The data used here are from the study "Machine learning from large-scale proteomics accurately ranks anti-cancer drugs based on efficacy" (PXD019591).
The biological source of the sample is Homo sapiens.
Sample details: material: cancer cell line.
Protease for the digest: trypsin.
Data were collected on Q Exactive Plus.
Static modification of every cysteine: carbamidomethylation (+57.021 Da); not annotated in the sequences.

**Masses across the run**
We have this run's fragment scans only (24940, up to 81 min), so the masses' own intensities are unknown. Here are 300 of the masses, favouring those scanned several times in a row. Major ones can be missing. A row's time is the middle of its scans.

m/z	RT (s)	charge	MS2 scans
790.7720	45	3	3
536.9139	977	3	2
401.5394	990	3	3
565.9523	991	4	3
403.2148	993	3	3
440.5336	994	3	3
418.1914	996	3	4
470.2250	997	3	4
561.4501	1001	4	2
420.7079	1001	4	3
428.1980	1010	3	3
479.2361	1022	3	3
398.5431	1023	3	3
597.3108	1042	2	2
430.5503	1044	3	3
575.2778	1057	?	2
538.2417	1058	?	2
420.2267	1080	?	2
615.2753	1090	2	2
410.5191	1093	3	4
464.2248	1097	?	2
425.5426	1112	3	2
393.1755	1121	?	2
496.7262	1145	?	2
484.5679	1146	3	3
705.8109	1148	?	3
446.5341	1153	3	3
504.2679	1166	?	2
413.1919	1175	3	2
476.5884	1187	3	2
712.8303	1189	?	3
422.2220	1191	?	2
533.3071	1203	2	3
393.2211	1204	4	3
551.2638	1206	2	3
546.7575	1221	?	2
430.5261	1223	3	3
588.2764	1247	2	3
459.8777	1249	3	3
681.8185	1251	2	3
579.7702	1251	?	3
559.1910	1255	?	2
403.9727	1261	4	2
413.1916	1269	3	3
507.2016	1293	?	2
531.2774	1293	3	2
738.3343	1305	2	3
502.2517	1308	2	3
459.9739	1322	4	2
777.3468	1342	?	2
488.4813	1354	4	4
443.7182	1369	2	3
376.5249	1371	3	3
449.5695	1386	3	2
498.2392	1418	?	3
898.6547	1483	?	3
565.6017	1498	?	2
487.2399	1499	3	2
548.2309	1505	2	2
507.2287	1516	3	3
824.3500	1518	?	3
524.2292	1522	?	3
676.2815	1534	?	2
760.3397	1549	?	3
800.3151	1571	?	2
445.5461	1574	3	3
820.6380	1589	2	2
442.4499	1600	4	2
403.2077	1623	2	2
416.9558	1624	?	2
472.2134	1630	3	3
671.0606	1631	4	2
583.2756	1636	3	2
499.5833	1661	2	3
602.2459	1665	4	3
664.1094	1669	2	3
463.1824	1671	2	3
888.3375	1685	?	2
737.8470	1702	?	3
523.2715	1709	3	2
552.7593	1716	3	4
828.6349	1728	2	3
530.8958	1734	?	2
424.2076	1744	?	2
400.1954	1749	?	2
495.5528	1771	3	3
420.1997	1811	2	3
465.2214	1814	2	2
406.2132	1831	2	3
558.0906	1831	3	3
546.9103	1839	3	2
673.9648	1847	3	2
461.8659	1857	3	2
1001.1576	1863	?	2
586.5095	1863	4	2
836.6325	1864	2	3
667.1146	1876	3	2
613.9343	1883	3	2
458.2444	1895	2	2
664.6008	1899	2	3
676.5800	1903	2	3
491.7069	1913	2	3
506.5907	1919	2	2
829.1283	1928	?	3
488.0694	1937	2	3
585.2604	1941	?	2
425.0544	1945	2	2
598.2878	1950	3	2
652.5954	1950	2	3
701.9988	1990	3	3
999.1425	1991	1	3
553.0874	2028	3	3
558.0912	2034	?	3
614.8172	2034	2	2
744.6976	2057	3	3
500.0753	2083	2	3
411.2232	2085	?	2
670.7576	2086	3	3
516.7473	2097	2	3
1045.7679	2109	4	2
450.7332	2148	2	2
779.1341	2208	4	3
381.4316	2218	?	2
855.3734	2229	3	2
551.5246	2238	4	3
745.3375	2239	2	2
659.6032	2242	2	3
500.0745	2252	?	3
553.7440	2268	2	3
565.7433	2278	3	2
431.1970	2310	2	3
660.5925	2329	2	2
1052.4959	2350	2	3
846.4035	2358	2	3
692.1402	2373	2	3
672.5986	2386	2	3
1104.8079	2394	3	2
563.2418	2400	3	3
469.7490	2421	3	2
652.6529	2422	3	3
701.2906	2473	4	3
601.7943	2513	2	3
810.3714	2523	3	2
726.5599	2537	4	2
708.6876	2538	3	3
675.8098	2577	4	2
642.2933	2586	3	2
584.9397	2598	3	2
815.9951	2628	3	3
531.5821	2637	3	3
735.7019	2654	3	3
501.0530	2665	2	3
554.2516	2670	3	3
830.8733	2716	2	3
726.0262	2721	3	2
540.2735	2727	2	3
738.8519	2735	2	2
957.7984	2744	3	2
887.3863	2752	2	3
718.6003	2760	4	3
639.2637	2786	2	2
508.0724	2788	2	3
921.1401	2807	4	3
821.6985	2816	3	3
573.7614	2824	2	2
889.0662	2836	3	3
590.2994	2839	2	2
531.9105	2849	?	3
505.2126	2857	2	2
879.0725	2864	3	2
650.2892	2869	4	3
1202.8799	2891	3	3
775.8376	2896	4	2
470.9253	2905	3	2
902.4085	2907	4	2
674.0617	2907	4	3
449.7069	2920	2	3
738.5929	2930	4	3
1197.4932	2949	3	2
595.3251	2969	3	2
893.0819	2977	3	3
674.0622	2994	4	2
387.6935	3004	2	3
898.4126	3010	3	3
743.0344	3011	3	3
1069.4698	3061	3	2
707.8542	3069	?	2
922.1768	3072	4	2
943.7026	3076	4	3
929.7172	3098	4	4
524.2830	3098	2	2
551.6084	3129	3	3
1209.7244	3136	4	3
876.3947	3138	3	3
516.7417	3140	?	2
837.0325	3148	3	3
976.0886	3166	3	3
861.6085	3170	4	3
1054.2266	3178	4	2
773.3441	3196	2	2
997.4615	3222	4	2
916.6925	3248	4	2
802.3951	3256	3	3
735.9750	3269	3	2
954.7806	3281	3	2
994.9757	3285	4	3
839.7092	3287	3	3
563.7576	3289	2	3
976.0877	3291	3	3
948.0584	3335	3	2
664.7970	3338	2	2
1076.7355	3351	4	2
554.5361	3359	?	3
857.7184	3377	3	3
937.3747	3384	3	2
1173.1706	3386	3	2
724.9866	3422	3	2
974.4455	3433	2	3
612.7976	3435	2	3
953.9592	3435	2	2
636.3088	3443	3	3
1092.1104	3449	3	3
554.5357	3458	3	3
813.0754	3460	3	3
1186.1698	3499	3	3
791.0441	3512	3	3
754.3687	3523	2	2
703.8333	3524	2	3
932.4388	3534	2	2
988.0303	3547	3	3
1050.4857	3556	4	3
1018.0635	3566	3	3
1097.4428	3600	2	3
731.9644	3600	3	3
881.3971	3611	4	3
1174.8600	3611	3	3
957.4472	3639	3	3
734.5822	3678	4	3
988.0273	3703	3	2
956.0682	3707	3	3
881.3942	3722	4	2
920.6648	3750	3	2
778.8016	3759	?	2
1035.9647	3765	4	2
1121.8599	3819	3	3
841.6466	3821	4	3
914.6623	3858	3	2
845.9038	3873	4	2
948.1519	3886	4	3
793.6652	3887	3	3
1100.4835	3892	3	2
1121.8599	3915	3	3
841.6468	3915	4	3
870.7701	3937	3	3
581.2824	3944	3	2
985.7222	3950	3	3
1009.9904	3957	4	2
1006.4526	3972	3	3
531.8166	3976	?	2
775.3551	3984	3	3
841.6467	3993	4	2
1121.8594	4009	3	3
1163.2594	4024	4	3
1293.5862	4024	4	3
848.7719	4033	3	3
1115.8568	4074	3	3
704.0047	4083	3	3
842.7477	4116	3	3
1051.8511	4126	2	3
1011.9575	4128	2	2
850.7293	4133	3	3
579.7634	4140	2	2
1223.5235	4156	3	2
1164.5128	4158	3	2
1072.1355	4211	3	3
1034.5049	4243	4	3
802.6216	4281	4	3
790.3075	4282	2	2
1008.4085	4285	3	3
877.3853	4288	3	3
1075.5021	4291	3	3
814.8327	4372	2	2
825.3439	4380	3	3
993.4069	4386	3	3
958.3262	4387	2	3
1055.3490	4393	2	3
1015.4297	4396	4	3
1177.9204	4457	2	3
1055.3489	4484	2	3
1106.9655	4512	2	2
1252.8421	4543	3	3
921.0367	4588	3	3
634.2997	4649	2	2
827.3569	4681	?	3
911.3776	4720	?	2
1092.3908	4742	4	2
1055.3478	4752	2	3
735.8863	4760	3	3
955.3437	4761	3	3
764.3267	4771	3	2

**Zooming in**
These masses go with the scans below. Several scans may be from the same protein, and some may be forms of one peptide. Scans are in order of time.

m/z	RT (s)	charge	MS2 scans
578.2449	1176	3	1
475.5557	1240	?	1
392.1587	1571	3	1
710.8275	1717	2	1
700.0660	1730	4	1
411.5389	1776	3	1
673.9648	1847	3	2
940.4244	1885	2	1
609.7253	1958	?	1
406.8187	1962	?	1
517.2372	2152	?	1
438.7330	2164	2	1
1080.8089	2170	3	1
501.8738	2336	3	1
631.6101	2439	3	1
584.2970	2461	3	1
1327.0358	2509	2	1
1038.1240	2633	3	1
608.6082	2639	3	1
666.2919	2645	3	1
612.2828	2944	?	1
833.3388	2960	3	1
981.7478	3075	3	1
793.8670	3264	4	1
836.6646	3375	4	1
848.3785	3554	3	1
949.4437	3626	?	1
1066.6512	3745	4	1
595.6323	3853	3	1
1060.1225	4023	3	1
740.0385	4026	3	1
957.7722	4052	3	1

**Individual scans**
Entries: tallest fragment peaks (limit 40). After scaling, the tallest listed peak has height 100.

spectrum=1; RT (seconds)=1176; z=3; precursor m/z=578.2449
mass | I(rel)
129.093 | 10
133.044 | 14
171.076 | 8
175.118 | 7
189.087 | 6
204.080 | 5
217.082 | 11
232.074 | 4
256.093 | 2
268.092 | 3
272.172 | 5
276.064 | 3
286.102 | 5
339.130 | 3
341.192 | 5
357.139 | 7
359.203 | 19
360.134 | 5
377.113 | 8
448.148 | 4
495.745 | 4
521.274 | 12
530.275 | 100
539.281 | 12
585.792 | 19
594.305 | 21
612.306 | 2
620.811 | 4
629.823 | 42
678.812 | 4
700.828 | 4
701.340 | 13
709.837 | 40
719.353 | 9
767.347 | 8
Potential peptides:
1) TDCAQPSRPHGS(ph)PSR (0.95)
Fragment annotation: 530.275 is y10-H3PO4++; 629.823 is y12-H3PO4++; 709.837 is y13-H3PO4++; 594.305 is y11-H3PO4++; 359.203 is y3; 133.044 is imm. C(cam); 217.082 is b2; 719.353 is y7-H3PO4; 767.347 is y14-H3PO4++; 377.113 is b3; 175.118 is y1; 189.087 is a2; 341.192 is y3-H2O; 204.080 is internal CA-CO; 360.134 is internal CAQ; 232.074 is internal CA; 678.812 is y12++; 448.148 is b4; 276.064 is internal DC

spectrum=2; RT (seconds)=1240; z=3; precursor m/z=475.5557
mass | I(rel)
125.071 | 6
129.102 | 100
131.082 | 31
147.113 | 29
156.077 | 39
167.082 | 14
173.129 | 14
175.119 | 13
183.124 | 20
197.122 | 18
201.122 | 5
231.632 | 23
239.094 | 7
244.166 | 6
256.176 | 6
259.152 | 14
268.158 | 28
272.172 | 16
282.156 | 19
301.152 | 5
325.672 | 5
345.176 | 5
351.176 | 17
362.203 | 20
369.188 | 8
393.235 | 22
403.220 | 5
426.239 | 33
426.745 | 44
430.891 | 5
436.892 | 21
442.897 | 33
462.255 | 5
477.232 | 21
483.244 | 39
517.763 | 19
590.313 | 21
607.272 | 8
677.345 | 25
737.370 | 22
Potential peptides:
1) RVHS(ph)TSSLDSQK (0.90)
2) RVHST(ph)SSLDSQK (0.05)
Fragment annotation (top candidate): 129.102 is y1-H2O; 483.244 is b9-H3PO4++; 442.897 is precursor-H3PO4+++; 147.113 is y1; 677.345 is y6; 231.632 is b4-H3PO4++; 737.370 is b7-H3PO4; 393.235 is b3; 477.232 is y4; 590.313 is y5; 362.203 is y3; 282.156 is b5-H3PO4++; 197.122 is b3++; 173.129 is internal SL-CO; 369.188 is b7-H3PO4++; 256.176 is b2; 462.255 is b4-H3PO4; 201.122 is internal SL; 345.176 is y3-NH3; 325.672 is b6-H3PO4++

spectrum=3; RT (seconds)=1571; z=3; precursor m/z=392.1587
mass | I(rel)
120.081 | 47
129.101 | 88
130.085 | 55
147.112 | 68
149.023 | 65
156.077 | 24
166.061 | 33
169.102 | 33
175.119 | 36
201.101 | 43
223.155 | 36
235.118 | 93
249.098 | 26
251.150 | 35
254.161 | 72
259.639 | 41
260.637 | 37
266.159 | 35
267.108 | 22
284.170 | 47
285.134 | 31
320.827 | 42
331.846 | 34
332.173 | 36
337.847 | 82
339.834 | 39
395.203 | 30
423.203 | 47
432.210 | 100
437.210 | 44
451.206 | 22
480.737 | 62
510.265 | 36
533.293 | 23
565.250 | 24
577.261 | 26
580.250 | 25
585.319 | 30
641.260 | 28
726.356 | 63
Potential peptides:
1) RPM(ox)SS(ph)PEM(ox)K (0.55)
2) RPM(ox)S(ph)SPEM(ox)K (0.35)
Fragment annotation (top candidate): 129.101 is y1-H2O; 254.161 is b2; 147.112 is y1; 130.085 is y1-NH3; 201.101 is b3++

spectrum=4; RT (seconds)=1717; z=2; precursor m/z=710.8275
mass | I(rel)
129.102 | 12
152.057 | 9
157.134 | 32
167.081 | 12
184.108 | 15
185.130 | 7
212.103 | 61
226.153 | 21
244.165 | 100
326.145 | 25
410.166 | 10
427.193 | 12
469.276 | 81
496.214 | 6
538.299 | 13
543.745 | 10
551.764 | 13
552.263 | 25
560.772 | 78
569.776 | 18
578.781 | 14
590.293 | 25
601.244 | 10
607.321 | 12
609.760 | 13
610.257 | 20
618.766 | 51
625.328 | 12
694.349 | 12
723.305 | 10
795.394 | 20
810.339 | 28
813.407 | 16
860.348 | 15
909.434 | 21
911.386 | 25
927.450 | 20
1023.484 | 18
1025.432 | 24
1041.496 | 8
Potential peptides:
1) ALPNNTSSS(ph)PQPK (0.95)
Fragment annotation: 244.165 is y2; 469.276 is y4; 212.103 is internal PN; 618.766 is y11++; 157.134 is a2; 810.339 is y7; 911.386 is y8; 326.145 is internal PNN; 1025.432 is y9; 226.153 is y2-H2O; 610.257 is y11-NH3++; 927.450 is y9-H3PO4; 569.776 is y11-H3PO4++; 813.407 is y8-H3PO4; 184.108 is internal PN-CO; 538.299 is y5-H3PO4; 609.760 is y11-H2O++; 129.102 is y1-H2O; 427.193 is internal PNNT; 625.328 is y6-H3PO4; 723.305 is y6; 1041.496 is y10-H3PO4; 185.130 is b2

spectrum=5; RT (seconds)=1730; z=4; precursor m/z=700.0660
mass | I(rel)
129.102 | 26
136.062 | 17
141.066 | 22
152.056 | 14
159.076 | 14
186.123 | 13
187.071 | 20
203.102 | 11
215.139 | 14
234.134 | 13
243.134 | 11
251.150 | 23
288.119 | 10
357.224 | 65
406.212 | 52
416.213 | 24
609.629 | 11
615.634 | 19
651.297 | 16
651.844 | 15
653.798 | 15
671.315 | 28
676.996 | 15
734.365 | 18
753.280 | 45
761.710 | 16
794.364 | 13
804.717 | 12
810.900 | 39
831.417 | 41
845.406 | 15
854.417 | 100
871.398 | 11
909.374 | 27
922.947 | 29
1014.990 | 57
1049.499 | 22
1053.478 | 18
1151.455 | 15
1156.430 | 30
Potential peptides:
1) ADTEGKS(ph)PSHSSSNRPFTPPTSTGGSK (0.90)
Fragment annotation: 854.417 is y17++; 1014.990 is y20++; 831.417 is y9; 810.900 is y16++; 922.947 is y18++; 129.102 is y1-H2O; 416.213 is y9++; 1049.499 is y21-H3PO4++; 187.071 is b2; 615.634 is y18+++; 734.365 is y8; 676.996 is y20+++; 845.406 is y17-H2O++; 159.076 is a2; 794.364 is y23+++; 186.123 is internal GK; 288.119 is b3

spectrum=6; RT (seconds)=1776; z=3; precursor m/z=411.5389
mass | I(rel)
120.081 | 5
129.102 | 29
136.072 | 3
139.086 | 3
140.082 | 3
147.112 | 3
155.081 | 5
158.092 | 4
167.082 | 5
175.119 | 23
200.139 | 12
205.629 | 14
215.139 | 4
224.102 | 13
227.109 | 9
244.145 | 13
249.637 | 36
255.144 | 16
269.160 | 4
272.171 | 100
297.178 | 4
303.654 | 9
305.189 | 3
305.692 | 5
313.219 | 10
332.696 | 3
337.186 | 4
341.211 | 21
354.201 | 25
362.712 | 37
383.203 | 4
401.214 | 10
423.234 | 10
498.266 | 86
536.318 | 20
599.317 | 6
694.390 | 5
Potential peptides:
1) AKS(ph)PGLTPEPR (0.98)
Fragment annotation: 272.171 is y2; 498.266 is y4; 249.637 is y4++; 175.119 is y1; 536.318 is b6-H3PO4; 255.144 is y2-NH3; 200.139 is b2; 401.214 is y3; 423.234 is b5-H3PO4; 599.317 is y5; 694.390 is y6-H2O; 155.081 is internal PG; 383.203 is y3-H2O; 269.160 is b3-H3PO4; 158.092 is y1-NH3; 215.139 is internal LT

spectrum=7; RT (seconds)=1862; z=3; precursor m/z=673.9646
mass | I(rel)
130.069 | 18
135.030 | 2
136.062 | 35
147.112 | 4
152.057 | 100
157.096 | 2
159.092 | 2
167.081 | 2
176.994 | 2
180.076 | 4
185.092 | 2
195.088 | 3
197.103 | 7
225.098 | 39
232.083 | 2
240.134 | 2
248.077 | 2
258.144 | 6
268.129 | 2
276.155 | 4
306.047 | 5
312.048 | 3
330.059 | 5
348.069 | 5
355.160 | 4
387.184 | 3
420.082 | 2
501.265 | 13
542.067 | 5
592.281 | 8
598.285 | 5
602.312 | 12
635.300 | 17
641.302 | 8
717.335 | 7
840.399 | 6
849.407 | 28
Potential peptides:
1) HSPSTTWS(ph)PNKDTPQEK (0.70)
2) HSPS(ph)TTWSPNKDTPQEK (0.10)
3) HSPSTT(ph)WSPNKDTPQEK (0.05)
Fragment annotation (top candidate): 225.098 is b2; 849.407 is y15-H3PO4++; 130.069 is y2-NH3++; 501.265 is y4; 602.312 is y5; 641.302 is precursor-H3PO4+++; 197.103 is a2; 717.335 is y6; 258.144 is y2-H2O; 147.112 is y1; 276.155 is y2; 355.160 is internal PQE; 387.184 is y3-NH3; 185.092 is internal SP; 159.092 is imm. W; 167.081 is internal SP-H2O; 157.096 is internal SP-CO

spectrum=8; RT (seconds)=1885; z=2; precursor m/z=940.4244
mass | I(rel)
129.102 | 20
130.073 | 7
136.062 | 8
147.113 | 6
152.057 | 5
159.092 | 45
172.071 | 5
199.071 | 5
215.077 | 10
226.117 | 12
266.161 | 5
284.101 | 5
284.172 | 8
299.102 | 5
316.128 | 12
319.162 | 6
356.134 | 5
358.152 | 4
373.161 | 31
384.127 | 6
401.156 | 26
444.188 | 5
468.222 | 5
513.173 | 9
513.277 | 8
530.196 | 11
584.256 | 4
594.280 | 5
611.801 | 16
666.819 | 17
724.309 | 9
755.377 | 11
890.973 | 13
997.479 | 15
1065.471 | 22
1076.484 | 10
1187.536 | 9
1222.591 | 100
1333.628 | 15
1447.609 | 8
Potential peptides:
1) (carb)-GNWEQPQNQNQTQHK (0.75)
Fragment annotation: 1222.591 is y10; 159.092 is imm. W; 373.161 is a3; 401.156 is b3; 129.102 is y1-H2O; 666.819 is y11-H2O++; 611.801 is y10++; 1333.628 is y11-NH3; 997.479 is y8; 316.128 is internal WE; 226.117 is internal QP; 530.196 is b4; 755.377 is y6; 215.077 is b2; 513.173 is b4-NH3; 284.172 is y2; 513.277 is y4; 384.127 is b3-NH3; 147.113 is y1; 444.188 is internal WEQ; 266.161 is y2-H2O; 468.222 is internal QPQN

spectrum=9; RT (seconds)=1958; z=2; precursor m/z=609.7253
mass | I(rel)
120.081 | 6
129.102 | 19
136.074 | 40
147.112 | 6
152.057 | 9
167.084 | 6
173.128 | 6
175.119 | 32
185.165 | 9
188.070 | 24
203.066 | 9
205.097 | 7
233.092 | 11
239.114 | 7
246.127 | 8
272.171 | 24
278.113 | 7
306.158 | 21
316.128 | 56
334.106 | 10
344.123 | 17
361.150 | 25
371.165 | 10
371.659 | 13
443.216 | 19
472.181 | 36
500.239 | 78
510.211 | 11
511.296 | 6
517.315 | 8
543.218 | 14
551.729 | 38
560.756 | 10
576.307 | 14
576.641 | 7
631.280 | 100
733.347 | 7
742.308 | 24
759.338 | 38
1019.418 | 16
Potential peptides:
1) ES(ph)YQMGHMR (0.85)
2) ESY(ph)QMGHMR (0.10)
Fragment annotation (top candidate): 631.280 is y5; 500.239 is y4; 136.074 is imm. Y; 759.338 is y6; 175.119 is y1; 742.308 is y6-NH3; 306.158 is y2; 443.216 is y3; 371.659 is y6-NH3++

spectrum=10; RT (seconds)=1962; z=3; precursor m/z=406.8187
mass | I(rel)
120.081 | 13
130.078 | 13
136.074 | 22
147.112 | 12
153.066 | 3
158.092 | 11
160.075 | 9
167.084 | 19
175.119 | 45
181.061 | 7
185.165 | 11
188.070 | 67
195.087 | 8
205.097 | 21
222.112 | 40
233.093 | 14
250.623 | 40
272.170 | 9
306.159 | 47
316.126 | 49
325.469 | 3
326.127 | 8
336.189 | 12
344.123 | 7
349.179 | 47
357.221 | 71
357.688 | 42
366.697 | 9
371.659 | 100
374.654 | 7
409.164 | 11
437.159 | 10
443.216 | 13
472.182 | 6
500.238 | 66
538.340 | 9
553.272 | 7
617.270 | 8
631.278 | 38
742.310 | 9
Same neutral mass as scan 9, at another charge and at about the same time. Shared peaks include that scan's y1, y2, y3, y4 and y5.
Potential peptides:
1) ES(ph)YQMGHMR (0.90)
2) ESY(ph)QMGHMR (0.05)
Fragment annotation (top candidate): 371.659 is y6-NH3++; 500.238 is y4; 306.159 is y2; 175.119 is y1; 250.623 is y4++; 222.112 is y3++; 631.278 is y5; 136.074 is imm. Y; 443.216 is y3; 158.092 is y1-NH3; 742.310 is y6-NH3; 326.127 is internal MGH; 195.087 is internal GH

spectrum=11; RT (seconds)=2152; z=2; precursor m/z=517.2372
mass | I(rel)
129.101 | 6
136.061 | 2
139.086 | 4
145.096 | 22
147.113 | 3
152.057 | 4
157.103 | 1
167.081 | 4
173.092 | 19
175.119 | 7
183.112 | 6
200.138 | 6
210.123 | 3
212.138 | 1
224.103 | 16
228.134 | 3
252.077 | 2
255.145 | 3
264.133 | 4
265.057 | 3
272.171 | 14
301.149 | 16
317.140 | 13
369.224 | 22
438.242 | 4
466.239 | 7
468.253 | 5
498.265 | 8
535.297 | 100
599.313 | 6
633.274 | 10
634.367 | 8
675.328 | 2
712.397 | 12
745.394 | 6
Compared with scan 6, the neutral mass is about 199.14 Da lighter. The peaks in common include scan 6's y1, y2, y4 and y5.
Potential peptides:
1) S(ph)PGLTPEPR (0.99)
Fragment annotation: 224.103 is b3-H3PO4; 272.171 is y2; 712.397 is y6; 498.265 is y4; 175.119 is y1; 599.313 is y5; 468.253 is precursor-H3PO4++; 167.081 is b2-H3PO4; 265.057 is b2; 255.145 is y2-NH3

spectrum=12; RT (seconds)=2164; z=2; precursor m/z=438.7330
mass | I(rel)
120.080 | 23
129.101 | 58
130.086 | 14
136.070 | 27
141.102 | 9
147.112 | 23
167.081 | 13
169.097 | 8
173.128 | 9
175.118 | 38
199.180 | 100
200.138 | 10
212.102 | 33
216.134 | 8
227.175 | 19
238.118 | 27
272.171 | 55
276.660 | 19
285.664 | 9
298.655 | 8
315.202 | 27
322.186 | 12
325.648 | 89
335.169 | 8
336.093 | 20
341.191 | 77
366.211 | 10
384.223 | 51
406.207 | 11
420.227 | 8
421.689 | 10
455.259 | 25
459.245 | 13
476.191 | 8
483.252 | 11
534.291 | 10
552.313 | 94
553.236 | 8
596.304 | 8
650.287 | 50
Potential peptides:
1) LLPAS(ph)PAK (0.99)
Fragment annotation: 199.180 is a2; 552.313 is y6-H3PO4; 325.648 is y6++; 129.101 is y1-H2O; 384.223 is y4-H3PO4; 650.287 is y6; 315.202 is y3; 455.259 is y5-H3PO4; 147.112 is y1; 336.093 is internal PAS(ph); 276.660 is y6-H3PO4++; 227.175 is b2; 130.086 is y1-NH3; 200.138 is y2-H2O; 141.102 is internal PA-CO; 169.097 is internal PA; 553.236 is y5

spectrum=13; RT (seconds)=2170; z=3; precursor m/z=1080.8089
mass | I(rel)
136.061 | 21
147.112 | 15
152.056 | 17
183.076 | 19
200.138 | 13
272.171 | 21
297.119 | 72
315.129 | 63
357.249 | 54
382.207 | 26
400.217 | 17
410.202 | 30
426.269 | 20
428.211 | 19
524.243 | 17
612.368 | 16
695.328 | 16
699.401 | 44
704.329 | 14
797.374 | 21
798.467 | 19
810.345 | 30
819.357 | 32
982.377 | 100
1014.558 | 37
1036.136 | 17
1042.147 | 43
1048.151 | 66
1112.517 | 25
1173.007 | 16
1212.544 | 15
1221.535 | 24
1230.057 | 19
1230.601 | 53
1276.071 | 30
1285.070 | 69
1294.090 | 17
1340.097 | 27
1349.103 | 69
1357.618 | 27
Potential peptides:
1) EANLQQNEEKNHSDSSTSESEVSSVS(ph)PLK (0.90)
Fragment annotation: 297.119 is b3-H2O; 1048.151 is precursor-H3PO4+++; 315.129 is b3; 357.249 is y3; 1230.601 is y12-H3PO4; 699.401 is y7-H3PO4; 819.357 is b14++; 410.202 is b4-H2O; 810.345 is b14-H2O++; 1112.517 is y10; 797.374 is y7; 426.269 is y4-H3PO4; 798.467 is y8-H3PO4; 183.076 is b2-H2O; 428.211 is b4; 1230.057 is y23-H3PO4++; 400.217 is a4; 524.243 is y4; 1294.090 is y24-H3PO4++; 612.368 is y6-H3PO4; 147.112 is y1

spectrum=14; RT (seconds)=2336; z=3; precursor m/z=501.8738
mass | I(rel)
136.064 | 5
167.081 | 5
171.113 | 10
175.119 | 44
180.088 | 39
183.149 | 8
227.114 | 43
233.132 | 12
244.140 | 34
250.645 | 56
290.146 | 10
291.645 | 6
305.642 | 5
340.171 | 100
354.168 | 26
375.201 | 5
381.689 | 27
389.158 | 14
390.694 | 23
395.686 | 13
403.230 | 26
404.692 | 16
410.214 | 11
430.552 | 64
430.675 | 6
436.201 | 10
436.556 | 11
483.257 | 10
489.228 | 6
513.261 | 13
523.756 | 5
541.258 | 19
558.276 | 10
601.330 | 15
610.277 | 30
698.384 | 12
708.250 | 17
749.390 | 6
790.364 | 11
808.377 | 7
Potential peptides: unknown

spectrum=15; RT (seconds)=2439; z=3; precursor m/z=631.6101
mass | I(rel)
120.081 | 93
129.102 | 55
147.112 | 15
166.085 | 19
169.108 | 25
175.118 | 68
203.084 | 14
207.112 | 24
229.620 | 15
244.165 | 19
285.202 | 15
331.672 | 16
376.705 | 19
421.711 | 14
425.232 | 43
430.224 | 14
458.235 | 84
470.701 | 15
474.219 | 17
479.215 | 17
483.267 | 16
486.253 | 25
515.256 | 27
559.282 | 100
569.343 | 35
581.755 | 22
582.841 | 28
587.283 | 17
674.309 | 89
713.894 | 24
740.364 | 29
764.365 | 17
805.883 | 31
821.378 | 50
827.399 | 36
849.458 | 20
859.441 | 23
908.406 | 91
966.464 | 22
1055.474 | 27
Potential peptides:
1) RKS(ph)EQEFSFDTPADR (0.99)
Fragment annotation: 559.282 is y5; 120.081 is imm. F; 908.406 is y8; 674.309 is y6; 458.235 is y4; 175.118 is y1; 821.378 is y7; 740.364 is b6-H3PO4; 1055.474 is y9; 483.267 is b4-H3PO4; 229.620 is y4++; 285.202 is b2

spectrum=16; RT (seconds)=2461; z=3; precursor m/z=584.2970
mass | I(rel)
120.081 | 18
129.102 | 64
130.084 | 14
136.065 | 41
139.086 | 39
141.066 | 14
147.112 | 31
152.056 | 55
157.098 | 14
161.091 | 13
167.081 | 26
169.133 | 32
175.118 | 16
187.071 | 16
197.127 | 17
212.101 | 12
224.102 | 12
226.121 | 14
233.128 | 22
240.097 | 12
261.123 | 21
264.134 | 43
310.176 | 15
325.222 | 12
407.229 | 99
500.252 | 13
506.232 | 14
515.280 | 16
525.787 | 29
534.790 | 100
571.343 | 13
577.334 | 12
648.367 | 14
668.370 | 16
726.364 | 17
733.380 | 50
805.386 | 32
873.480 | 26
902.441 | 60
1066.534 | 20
Potential peptides:
1) ADIPVKSS(ph)PQAAVPYK (0.85)
2) ADIPVKS(ph)SPQAAVPYK (0.10)
Fragment annotation (top candidate): 407.229 is y3; 129.102 is y1-H2O; 147.112 is y1; 873.480 is y8; 726.364 is y13++; 187.071 is b2; 310.176 is y2; 130.084 is y1-NH3; 648.367 is y6; 325.222 is internal PVK; 577.334 is y5

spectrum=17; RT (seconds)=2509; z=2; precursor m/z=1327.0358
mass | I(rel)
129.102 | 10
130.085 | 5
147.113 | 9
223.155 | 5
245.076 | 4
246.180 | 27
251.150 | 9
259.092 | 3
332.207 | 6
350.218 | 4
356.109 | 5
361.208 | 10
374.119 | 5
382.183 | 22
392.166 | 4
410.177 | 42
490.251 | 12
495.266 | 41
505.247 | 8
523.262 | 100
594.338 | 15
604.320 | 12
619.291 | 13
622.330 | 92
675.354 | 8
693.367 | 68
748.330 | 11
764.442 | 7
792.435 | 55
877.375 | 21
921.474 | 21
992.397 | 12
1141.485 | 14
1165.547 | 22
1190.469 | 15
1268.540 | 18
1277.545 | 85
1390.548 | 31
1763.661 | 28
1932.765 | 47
Potential peptides:
1) SGQHLVAVEEDAES(ph)EDEEEEDVK (0.99)
Fragment annotation: 523.262 is b5; 622.330 is b6; 693.367 is b7; 792.435 is b8; 410.177 is b4; 495.266 is a5; 1390.548 is y12-H3PO4; 1763.661 is y15-H3PO4; 246.180 is y2; 1165.547 is b11; 382.183 is a4; 921.474 is b9; 877.375 is y7; 1190.469 is y10-H3PO4; 594.338 is a6; 619.291 is y5; 604.320 is b6-H2O; 490.251 is y4; 992.397 is y8; 748.330 is y6; 129.102 is y1-H2O; 361.208 is y3; 147.113 is y1; 251.150 is internal HL; 675.354 is b7-H2O; 505.247 is b5-H2O; 764.442 is a8; 356.109 is internal EED-H2O; 223.155 is internal HL-CO; 374.119 is internal EED; 130.085 is y1-NH3; 350.218 is internal HLV; 392.166 is b4-H2O; 245.076 is internal ED; 259.092 is internal EE

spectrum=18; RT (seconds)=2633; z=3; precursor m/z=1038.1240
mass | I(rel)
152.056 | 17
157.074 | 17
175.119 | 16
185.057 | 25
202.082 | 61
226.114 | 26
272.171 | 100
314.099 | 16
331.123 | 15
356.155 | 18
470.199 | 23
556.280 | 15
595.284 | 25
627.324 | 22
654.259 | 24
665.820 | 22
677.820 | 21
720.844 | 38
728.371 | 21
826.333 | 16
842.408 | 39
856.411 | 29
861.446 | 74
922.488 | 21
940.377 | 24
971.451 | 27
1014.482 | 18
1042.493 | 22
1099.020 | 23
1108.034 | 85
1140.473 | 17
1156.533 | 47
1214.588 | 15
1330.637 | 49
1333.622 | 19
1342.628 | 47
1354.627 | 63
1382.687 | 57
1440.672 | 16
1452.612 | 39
Potential peptides:
1) SNEPSGNNPPTHLSLDPTNAENTASQS(ph)PR (0.75)
2) SNEPSGNNPPTHLSLDPTNAENTAS(ph)QSPR (0.10)
Fragment annotation (top candidate): 272.171 is y2; 1108.034 is y21-H3PO4++; 1354.627 is y13-H3PO4; 202.082 is b2; 1156.533 is y11-H3PO4; 1342.628 is y26-H3PO4++; 842.408 is y8-H3PO4; 1452.612 is y13; 971.451 is y9-H3PO4; 185.057 is b2-NH3; 940.377 is y8; 654.259 is y5; 470.199 is internal PSGNN; 1042.493 is y10-H3PO4; 627.324 is y6-H3PO4; 728.371 is y7-H3PO4; 677.820 is y13-H3PO4++; 356.155 is internal PSGN; 1140.473 is y10; 175.119 is y1; 826.333 is y7; 314.099 is b3-NH3; 331.123 is b3; 556.280 is y5-H3PO4

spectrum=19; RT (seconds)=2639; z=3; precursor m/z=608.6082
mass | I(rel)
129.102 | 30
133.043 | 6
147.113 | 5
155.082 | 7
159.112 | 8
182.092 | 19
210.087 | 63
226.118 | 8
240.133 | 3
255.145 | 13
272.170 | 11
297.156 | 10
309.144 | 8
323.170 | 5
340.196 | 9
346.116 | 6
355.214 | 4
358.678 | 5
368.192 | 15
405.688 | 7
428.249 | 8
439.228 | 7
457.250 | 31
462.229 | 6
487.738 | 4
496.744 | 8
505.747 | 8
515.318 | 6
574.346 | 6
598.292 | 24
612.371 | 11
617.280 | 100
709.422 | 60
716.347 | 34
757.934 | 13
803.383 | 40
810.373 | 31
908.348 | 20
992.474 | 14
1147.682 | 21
Potential peptides:
1) DSGRLS(ph)PDLSVCGQPR (0.80)
2) DS(ph)GRLSPDLSVCGQPR (0.10)
Fragment annotation (top candidate): 617.280 is y5; 803.383 is y7; 716.347 is y6; 457.250 is y4; 810.373 is b8-H3PO4; 598.292 is b6-H3PO4; 908.348 is b8; 255.145 is y2-NH3; 272.170 is y2; 505.747 is b10-H3PO4++; 226.118 is internal QP; 309.144 is y5++; 405.688 is b8-H3PO4++; 133.043 is imm. C(cam); 462.229 is b9-H3PO4++; 346.116 is internal CGQ; 358.678 is y6++

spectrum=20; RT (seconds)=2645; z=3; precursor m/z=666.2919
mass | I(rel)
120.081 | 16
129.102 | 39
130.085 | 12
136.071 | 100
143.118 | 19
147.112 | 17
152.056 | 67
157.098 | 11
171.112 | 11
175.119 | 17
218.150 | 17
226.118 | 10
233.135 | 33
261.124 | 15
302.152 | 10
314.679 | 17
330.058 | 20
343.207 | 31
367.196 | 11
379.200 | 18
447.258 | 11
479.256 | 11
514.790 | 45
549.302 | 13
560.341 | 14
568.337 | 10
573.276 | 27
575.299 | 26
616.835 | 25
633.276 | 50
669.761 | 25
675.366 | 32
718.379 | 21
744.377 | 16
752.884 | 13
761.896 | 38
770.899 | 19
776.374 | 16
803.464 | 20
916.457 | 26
Potential peptides:
1) YPSS(ph)ISSS(ph)PQKDLTQAK (0.40)
2) YPSSIS(ph)SS(ph)PQKDLTQAK (0.35)
3) YPSSISS(ph)S(ph)PQKDLTQAK (0.15)
4) YPS(ph)SISSS(ph)PQKDLTQAK (0.05)
Fragment annotation (top candidate): 514.790 is y9++; 129.102 is y1-H2O; 675.366 is y6; 803.464 is y7; 147.112 is y1; 218.150 is y2; 776.374 is y14-H3PO4++; 261.124 is b2; 560.341 is y5; 549.302 is y10-H3PO4++; 130.085 is y1-NH3; 447.258 is y4

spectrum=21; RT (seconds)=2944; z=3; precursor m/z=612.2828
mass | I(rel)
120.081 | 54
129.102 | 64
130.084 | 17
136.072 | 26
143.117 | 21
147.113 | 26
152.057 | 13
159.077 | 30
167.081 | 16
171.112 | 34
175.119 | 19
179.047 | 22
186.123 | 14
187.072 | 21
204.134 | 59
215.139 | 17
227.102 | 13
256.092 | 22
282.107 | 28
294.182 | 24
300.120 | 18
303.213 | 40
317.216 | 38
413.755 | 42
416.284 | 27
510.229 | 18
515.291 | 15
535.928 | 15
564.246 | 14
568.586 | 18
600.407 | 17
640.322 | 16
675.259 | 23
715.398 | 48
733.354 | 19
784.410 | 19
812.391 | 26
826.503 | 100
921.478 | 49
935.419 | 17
Potential peptides:
1) LGTGEMNIHS(ph)PSDVLGK (0.99)
Fragment annotation: 129.102 is y1-H2O; 204.134 is y2; 921.478 is y9-H3PO4; 715.398 is y7; 317.216 is y3; 171.112 is b2; 282.107 is internal PSD-H2O; 416.284 is y4; 147.113 is y1; 812.391 is y16-H3PO4++; 143.117 is a2; 784.410 is y8-H3PO4; 733.354 is y14-H3PO4++; 510.229 is y9++; 300.120 is internal PSD; 130.084 is y1-NH3; 640.322 is y12-H3PO4++; 186.123 is y2-H2O

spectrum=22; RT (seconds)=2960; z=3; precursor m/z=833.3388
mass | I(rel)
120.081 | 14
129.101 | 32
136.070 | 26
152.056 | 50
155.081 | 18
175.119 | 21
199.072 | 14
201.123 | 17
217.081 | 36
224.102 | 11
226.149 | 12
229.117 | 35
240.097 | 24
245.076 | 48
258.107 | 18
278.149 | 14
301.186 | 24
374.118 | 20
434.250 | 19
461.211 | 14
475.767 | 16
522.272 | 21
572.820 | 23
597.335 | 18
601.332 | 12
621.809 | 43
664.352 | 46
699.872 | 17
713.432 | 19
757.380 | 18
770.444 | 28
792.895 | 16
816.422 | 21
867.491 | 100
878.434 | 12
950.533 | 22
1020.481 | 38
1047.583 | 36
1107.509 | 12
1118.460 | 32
Potential peptides:
1) DEEQS(ph)EADAGSGPPT(ph)PGPTTLGPK (0.70)
2) DEEQSEADAGS(ph)GPPT(ph)PGPTTLGPK (0.15)
Fragment annotation (top candidate): 867.491 is y9; 245.076 is b2; 621.809 is y12++; 1047.583 is y11-H3PO4; 217.081 is a2; 129.101 is y1-H2O; 1118.460 is y22-H2O++; 770.444 is y8; 301.186 is y3; 240.097 is internal EQ-H2O; 572.820 is y12-H3PO4++; 950.533 is y10-H3PO4; 374.118 is b3; 434.250 is y9++; 258.107 is internal EQ; 155.081 is internal GP; 475.767 is y10-H3PO4++; 601.332 is y13-H3PO4++

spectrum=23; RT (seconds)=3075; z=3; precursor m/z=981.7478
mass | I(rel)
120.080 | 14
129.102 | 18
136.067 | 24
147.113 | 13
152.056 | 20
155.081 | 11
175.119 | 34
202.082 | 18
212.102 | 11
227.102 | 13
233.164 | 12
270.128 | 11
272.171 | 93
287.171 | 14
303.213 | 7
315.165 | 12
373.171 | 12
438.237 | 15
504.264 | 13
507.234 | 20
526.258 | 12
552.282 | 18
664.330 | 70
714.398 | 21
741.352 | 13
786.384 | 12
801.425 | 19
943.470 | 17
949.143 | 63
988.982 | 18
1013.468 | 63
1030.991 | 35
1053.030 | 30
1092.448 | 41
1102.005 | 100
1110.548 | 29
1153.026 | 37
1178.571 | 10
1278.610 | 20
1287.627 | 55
Potential peptides:
1) KGFNGCDSPEPDGEDSLEQS(ph)PLLEDK (0.30)
2) KGFNGCDSPEPDGEDS(ph)LEQSPLLEDK (0.30)
Fragment annotation (top candidate): 1092.448 is b10; 714.398 is y6; 129.102 is y1-H2O; 120.080 is imm. F; 147.113 is y1; 504.264 is b5; 373.171 is y3-H2O

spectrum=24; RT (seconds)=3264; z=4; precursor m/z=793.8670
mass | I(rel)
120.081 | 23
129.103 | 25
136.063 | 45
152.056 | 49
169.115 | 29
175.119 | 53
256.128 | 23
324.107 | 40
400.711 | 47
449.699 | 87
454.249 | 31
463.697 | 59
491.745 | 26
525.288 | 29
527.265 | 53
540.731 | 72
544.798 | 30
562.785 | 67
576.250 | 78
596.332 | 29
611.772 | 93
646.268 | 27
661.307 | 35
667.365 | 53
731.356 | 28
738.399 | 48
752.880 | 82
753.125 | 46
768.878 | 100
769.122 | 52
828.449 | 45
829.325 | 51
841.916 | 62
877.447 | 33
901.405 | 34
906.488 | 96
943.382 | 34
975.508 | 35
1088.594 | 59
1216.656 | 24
Potential peptides:
1) RS(ph)PPGAGGS(ph)PPGAAVAPSALQLS(ph)PAAAAAAAHR (0.99)
Fragment annotation: 906.488 is y10; 611.772 is b14-H3PO4++; 576.250 is b13-H3PO4++; 540.731 is b12-H3PO4++; 841.916 is y17++; 463.697 is b10-H3PO4++; 1088.594 is y12-H3PO4; 667.365 is y7; 175.119 is y1; 829.325 is b9-H3PO4; 738.399 is y8; 828.449 is y18-H3PO4++; 324.107 is b2; 975.508 is y11-H3PO4; 661.307 is b15-H3PO4++; 877.447 is y18++; 454.249 is y4; 544.798 is y12-H3PO4++; 525.288 is y5; 596.332 is y6; 646.268 is b6; 1216.656 is y13-H3PO4; 256.128 is internal APS

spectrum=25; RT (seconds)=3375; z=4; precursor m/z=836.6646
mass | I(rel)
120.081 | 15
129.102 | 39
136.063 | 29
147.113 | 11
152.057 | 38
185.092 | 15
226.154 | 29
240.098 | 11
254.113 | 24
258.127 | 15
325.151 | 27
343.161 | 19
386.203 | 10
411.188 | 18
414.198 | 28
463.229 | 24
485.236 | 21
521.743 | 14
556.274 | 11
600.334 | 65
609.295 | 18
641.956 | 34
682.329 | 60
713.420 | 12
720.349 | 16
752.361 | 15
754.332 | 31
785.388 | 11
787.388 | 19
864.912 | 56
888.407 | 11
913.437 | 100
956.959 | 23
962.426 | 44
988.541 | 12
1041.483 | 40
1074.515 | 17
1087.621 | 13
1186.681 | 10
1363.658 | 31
Potential peptides:
1) LPKPPTDPLGAVFSPPQAS(ph)PPQPSHGLQSCR (0.90)
Fragment annotation: 913.437 is y17-H3PO4++; 682.329 is y12++; 864.912 is y16-H3PO4++; 962.426 is y17++; 1041.483 is y9; 641.956 is y17+++; 1363.658 is y12; 226.154 is internal PK; 956.959 is y18-H3PO4++; 411.188 is internal PPTD; 720.349 is y6; 752.361 is y14-H3PO4++; 185.092 is internal SP; 120.081 is imm. F; 1087.621 is b11; 386.203 is internal GLQS; 1186.681 is b12

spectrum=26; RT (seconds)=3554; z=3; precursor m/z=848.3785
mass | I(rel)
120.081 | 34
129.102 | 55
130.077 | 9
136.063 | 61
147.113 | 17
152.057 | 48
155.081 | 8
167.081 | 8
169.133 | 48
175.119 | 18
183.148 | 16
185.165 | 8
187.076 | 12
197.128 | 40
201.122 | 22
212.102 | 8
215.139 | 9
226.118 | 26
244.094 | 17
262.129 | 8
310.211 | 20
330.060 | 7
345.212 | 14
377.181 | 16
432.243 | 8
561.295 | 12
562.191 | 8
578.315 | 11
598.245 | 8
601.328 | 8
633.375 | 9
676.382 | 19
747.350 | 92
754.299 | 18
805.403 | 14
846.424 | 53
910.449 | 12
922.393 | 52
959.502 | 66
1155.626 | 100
Potential peptides:
1) VGS(ph)SSSESCAQDLPVLVGEEGEVK (0.20)
2) VGSSSS(ph)ESCAQDLPVLVGEEGEVK (0.20)
3) VGSSSSES(ph)CAQDLPVLVGEEGEVK (0.20)
4) VGSSS(ph)SESCAQDLPVLVGEEGEVK (0.15)
Fragment annotation (top candidate): 1155.626 is y11; 747.350 is y7; 959.502 is y9; 129.102 is a2; 846.424 is y8; 169.133 is internal PV-CO; 197.128 is internal PV; 226.118 is b3-H3PO4; 310.211 is internal LPV; 147.113 is y1; 244.094 is internal QD; 578.315 is y11++; 432.243 is y4

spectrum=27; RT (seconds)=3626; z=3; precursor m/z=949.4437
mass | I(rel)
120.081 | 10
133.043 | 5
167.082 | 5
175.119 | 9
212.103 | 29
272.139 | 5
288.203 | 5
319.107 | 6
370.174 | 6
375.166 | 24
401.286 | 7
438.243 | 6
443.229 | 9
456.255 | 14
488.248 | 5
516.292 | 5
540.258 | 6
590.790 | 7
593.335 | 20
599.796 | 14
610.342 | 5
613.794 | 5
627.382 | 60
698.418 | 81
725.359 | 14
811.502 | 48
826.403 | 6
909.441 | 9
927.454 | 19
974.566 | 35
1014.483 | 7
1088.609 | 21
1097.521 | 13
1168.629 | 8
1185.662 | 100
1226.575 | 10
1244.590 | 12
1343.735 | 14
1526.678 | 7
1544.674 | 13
Potential peptides:
1) FS(ph)GTLY(ph)WKENKFPLSNQNMLLR (0.25)
2) FSGT(ph)LY(ph)WKENKFPLSNQNMLLR (0.20)
Fragment annotation (top candidate): 1185.662 is y10; 375.166 is b4-H3PO4; 1088.609 is y9; 593.335 is y10++; 120.081 is imm. F; 175.119 is y1; 443.229 is internal LSNQ; 1168.629 is y10-NH3; 401.286 is y3; 288.203 is y2; 488.248 is y8++

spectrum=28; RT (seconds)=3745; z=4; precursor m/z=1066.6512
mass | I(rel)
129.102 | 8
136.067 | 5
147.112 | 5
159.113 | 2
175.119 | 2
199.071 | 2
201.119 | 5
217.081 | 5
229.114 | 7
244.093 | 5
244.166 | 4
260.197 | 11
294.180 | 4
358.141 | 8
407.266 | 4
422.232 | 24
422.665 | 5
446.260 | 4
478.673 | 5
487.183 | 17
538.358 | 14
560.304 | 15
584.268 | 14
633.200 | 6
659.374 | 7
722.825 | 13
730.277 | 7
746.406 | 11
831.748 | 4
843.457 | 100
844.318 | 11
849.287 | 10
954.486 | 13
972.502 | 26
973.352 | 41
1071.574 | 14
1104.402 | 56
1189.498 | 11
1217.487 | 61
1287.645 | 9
Potential peptides:
1) HFSEDNNEMIPMECDS(ph)FCS(ph)DQNESEVEPSVNADLK (0.80)
2) HFSEDNNEMIPMECDS(ph)FCSDQNES(ph)EVEPSVNADLK (0.05)
Fragment annotation (top candidate): 843.457 is y8; 1217.487 is b10; 1104.402 is b9; 973.352 is b8; 972.502 is y9; 422.232 is y8++; 487.183 is b8++; 560.304 is y5; 1071.574 is y10; 584.268 is internal PSVNAD; 954.486 is y9-H2O; 260.197 is y2; 844.318 is b7; 746.406 is y7; 1189.498 is a10; 1287.645 is y12; 358.141 is internal PME; 129.102 is y1-H2O; 659.374 is y6; 730.277 is b6; 633.200 is internal PMECD; 478.673 is b8-NH3++; 147.112 is y1; 217.081 is internal SE; 244.093 is internal NE; 422.665 is b7++; 446.260 is y4; 199.071 is internal SE-H2O

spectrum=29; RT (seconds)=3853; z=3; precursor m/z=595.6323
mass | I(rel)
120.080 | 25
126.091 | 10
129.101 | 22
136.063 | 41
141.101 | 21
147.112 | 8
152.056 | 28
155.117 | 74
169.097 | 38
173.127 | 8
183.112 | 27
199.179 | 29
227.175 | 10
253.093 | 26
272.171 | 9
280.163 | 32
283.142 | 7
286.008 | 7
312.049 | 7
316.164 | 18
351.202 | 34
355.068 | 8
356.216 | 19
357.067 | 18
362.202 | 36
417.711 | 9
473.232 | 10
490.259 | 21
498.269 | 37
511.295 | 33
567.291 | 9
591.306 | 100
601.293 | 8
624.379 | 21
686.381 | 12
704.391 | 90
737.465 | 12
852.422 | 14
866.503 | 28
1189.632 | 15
Potential peptides:
1) S(ph)LPAFPTSSLLTQSQK (0.98)
Fragment annotation: 591.306 is y5; 704.391 is y6; 169.097 is internal PA; 498.269 is b5-H3PO4; 362.202 is y3; 351.202 is b4-H3PO4; 280.163 is b3-H3PO4; 199.179 is internal LL-CO; 183.112 is b2-H3PO4; 253.093 is a2; 120.080 is imm. F; 129.101 is y1-H2O; 490.259 is y4; 141.101 is internal PA-CO; 316.164 is internal PAF; 1189.632 is y11; 686.381 is y6-H2O; 473.232 is y4-NH3; 227.175 is internal LL; 601.293 is internal PAFPTS; 147.112 is y1

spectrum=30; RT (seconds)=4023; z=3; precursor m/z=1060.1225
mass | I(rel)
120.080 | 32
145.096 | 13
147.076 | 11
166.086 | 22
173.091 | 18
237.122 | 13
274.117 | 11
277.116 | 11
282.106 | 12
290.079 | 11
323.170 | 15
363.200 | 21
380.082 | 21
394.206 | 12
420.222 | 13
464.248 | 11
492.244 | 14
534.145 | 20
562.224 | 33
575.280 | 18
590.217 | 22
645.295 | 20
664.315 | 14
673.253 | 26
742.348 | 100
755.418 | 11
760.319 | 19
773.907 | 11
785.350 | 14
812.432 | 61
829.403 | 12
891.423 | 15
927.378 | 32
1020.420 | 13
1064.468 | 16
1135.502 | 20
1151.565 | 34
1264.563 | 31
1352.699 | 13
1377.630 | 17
Potential peptides:
1) IENDQQHQAAELECEEDVIPDS(ph)PITAF (0.85)
Fragment annotation: 120.080 is imm. F; 927.378 is y8; 1264.563 is b11; 590.217 is internal PDS(ph)PI; 166.086 is y1; 380.082 is internal PDS(ph); 534.145 is internal CEED; 1135.502 is b10; 1377.630 is b12; 1064.468 is b9; 1020.420 is b17++; 237.122 is y2; 829.403 is y8-H3PO4

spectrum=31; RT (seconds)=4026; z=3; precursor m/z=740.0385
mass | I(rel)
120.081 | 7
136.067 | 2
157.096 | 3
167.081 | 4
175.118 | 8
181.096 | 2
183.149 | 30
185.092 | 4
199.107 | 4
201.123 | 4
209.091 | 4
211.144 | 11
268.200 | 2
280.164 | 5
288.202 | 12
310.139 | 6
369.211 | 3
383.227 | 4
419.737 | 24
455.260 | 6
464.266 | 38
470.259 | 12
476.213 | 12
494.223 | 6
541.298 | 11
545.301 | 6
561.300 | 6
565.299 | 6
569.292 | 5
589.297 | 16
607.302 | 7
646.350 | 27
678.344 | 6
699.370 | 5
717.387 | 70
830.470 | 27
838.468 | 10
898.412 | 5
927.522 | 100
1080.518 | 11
Potential peptides:
1) EPTPSIASDIS(ph)LPIATQELR (0.65)
2) EPT(ph)PSIASDISLPIATQELR (0.15)
3) EPTPS(ph)IASDISLPIATQELR (0.05)
Fragment annotation (top candidate): 927.522 is y8; 717.387 is y6; 464.266 is y8++; 183.149 is internal LP-CO; 830.470 is y7; 646.350 is y5; 288.202 is y2; 1080.518 is b11-H3PO4; 211.144 is internal LP; 175.118 is y1; 607.302 is b6-H2O; 494.223 is b5-H2O; 310.139 is b3-H2O; 545.301 is y4; 455.260 is y8-H2O++; 678.344 is b7-H2O; 898.412 is b9; 699.370 is y6-H2O; 185.092 is internal PS; 199.107 is a2; 209.091 is b2-H2O; 201.123 is internal SI; 167.081 is internal PS-H2O; 383.227 is internal PIAT; 369.211 is internal PSIA; 157.096 is internal PS-CO

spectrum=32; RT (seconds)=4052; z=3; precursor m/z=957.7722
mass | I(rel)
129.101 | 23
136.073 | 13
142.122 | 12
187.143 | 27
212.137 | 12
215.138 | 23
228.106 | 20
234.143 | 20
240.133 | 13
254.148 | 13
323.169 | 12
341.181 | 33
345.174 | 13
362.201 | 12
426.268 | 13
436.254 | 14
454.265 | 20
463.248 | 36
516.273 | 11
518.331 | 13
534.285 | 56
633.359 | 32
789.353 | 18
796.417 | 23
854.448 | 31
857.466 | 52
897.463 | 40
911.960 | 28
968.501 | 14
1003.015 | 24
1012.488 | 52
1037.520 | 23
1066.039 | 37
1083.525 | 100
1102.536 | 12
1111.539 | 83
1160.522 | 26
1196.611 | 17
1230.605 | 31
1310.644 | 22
Potential peptides:
1) LTGS(ph)LGCS(ph)IDRLQNIADTYVATQSK (0.85)
2) LT(ph)GSLGCS(ph)IDRLQNIADTYVATQSK (0.10)
Fragment annotation (top candidate): 1083.525 is y10; 1111.539 is y20-H3PO4++; 534.285 is y5; 1012.488 is y9; 897.463 is y8; 463.248 is y4; 341.181 is b4-H3PO4; 633.359 is y6; 854.448 is y15++; 911.960 is y16++; 187.143 is a2; 1160.522 is y20++; 1003.015 is y18-H3PO4++; 215.138 is b2; 796.417 is y7; 129.101 is y1-H2O; 1310.644 is y12; 454.265 is b5-H3PO4; 234.143 is y2; 789.353 is b14-H3PO4++; 1196.611 is y11; 968.501 is y17++; 136.073 is imm. Y; 345.174 is y3-NH3; 254.148 is b3-H2O; 362.201 is y3; 516.273 is y5-H2O

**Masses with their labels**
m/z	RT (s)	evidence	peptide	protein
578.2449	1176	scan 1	TDCAQPSRPHGS(ph)PSR	ELL
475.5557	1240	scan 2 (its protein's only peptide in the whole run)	RVHS(ph)TSSLDSQK (site uncertain)	SPG11 (rests on one peptide)
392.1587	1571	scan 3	RPM(ox)SS(ph)PEM(ox)K (site uncertain)	HCFC1
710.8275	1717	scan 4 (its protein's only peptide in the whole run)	ALPNNTSSS(ph)PQPK	TP53 (rests on one peptide)
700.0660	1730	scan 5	ADTEGKS(ph)PSHSSSNRPFTPPTSTGGSK	MED1
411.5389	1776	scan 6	AKS(ph)PGLTPEPR	SELPLG
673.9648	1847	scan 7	HSPSTTWS(ph)PNKDTPQEK (site uncertain)	SCAF11
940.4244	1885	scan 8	(carb)-GNWEQPQNQNQTQHK (uncertain)	UBAP2L, if the peptide is right
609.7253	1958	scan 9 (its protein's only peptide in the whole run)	ES(ph)YQMGHMR (site uncertain)	ADAM10 (rests on one peptide)
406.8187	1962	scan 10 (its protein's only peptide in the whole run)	ES(ph)YQMGHMR (site uncertain)	ADAM10 (rests on one peptide)
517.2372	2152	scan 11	S(ph)PGLTPEPR	SELPLG
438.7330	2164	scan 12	LLPAS(ph)PAK	HMGXB4
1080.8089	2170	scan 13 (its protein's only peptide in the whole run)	EANLQQNEEKNHSDSSTSESEVSSVS(ph)PLK	PPP4R2 (rests on one peptide)
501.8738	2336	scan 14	not assigned	-
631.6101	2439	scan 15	RKS(ph)EQEFSFDTPADR	SCAF11
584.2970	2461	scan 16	ADIPVKSS(ph)PQAAVPYK (site uncertain)	ADNP
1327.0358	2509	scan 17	SGQHLVAVEEDAES(ph)EDEEEEDVK	NPM1
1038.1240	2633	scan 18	SNEPSGNNPPTHLSLDPTNAENTASQS(ph)PR (site uncertain)	DAXX
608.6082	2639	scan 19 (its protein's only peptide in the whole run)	DSGRLS(ph)PDLSVCGQPR (site uncertain)	HASPIN (rests on one peptide)
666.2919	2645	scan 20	YPSS(ph)ISSS(ph)PQKDLTQAK (site uncertain)	UBAP2L
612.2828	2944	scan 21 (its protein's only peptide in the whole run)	LGTGEMNIHS(ph)PSDVLGK	CNTRL (rests on one peptide)
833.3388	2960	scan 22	DEEQS(ph)EADAGSGPPT(ph)PGPTTLGPK (site uncertain)	SRCAP
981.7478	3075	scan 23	KGFNGCDSPEPDGEDSLEQS(ph)PLLEDK (only a guess)	MEF2D, if the peptide is right
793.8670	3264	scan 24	RS(ph)PPGAGGS(ph)PPGAAVAPSALQLS(ph)PAAAAAAAHR	IRX3
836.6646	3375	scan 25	LPKPPTDPLGAVFSPPQAS(ph)PPQPSHGLQSCR	ULK1
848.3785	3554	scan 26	VGS(ph)SSSESCAQDLPVLVGEEGEVK (only a guess)	SCAF11, if the peptide is right
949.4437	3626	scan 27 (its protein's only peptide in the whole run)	FS(ph)GTLY(ph)WKENKFPLSNQNMLLR (only a guess)	ATP8B2, if the peptide is right (rests on one peptide)
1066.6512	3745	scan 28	HFSEDNNEMIPMECDS(ph)FCS(ph)DQNESEVEPSVNADLK (site uncertain)	SCAF11
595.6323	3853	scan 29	S(ph)LPAFPTSSLLTQSQK	LYST
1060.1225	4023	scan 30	IENDQQHQAAELECEEDVIPDS(ph)PITAF	RBBP8
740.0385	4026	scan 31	EPTPSIASDIS(ph)LPIATQELR (site uncertain)	ESYT2
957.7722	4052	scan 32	LTGS(ph)LGCS(ph)IDRLQNIADTYVATQSK (site uncertain)	LYST

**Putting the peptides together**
- Scans 6 and 11: 2 peptides of P-selectin glycoprotein ligand 1 (SELPLG, Q14242). These scans cover residues 387-397 of its 412 residues.
- Scans 7, 15 and 28: 3 peptides of Protein SCAF11 (SCAF11, Q99590). These scans cover residues 708-742, 795-811 and 1125-1139 of its 1463 residues. Scan 26 may belong here too.
- Scans 29 and 32: 2 peptides of Lysosomal-trafficking regulator (LYST, Q99698). These scans cover residues 2105-2145 of its 3801 residues.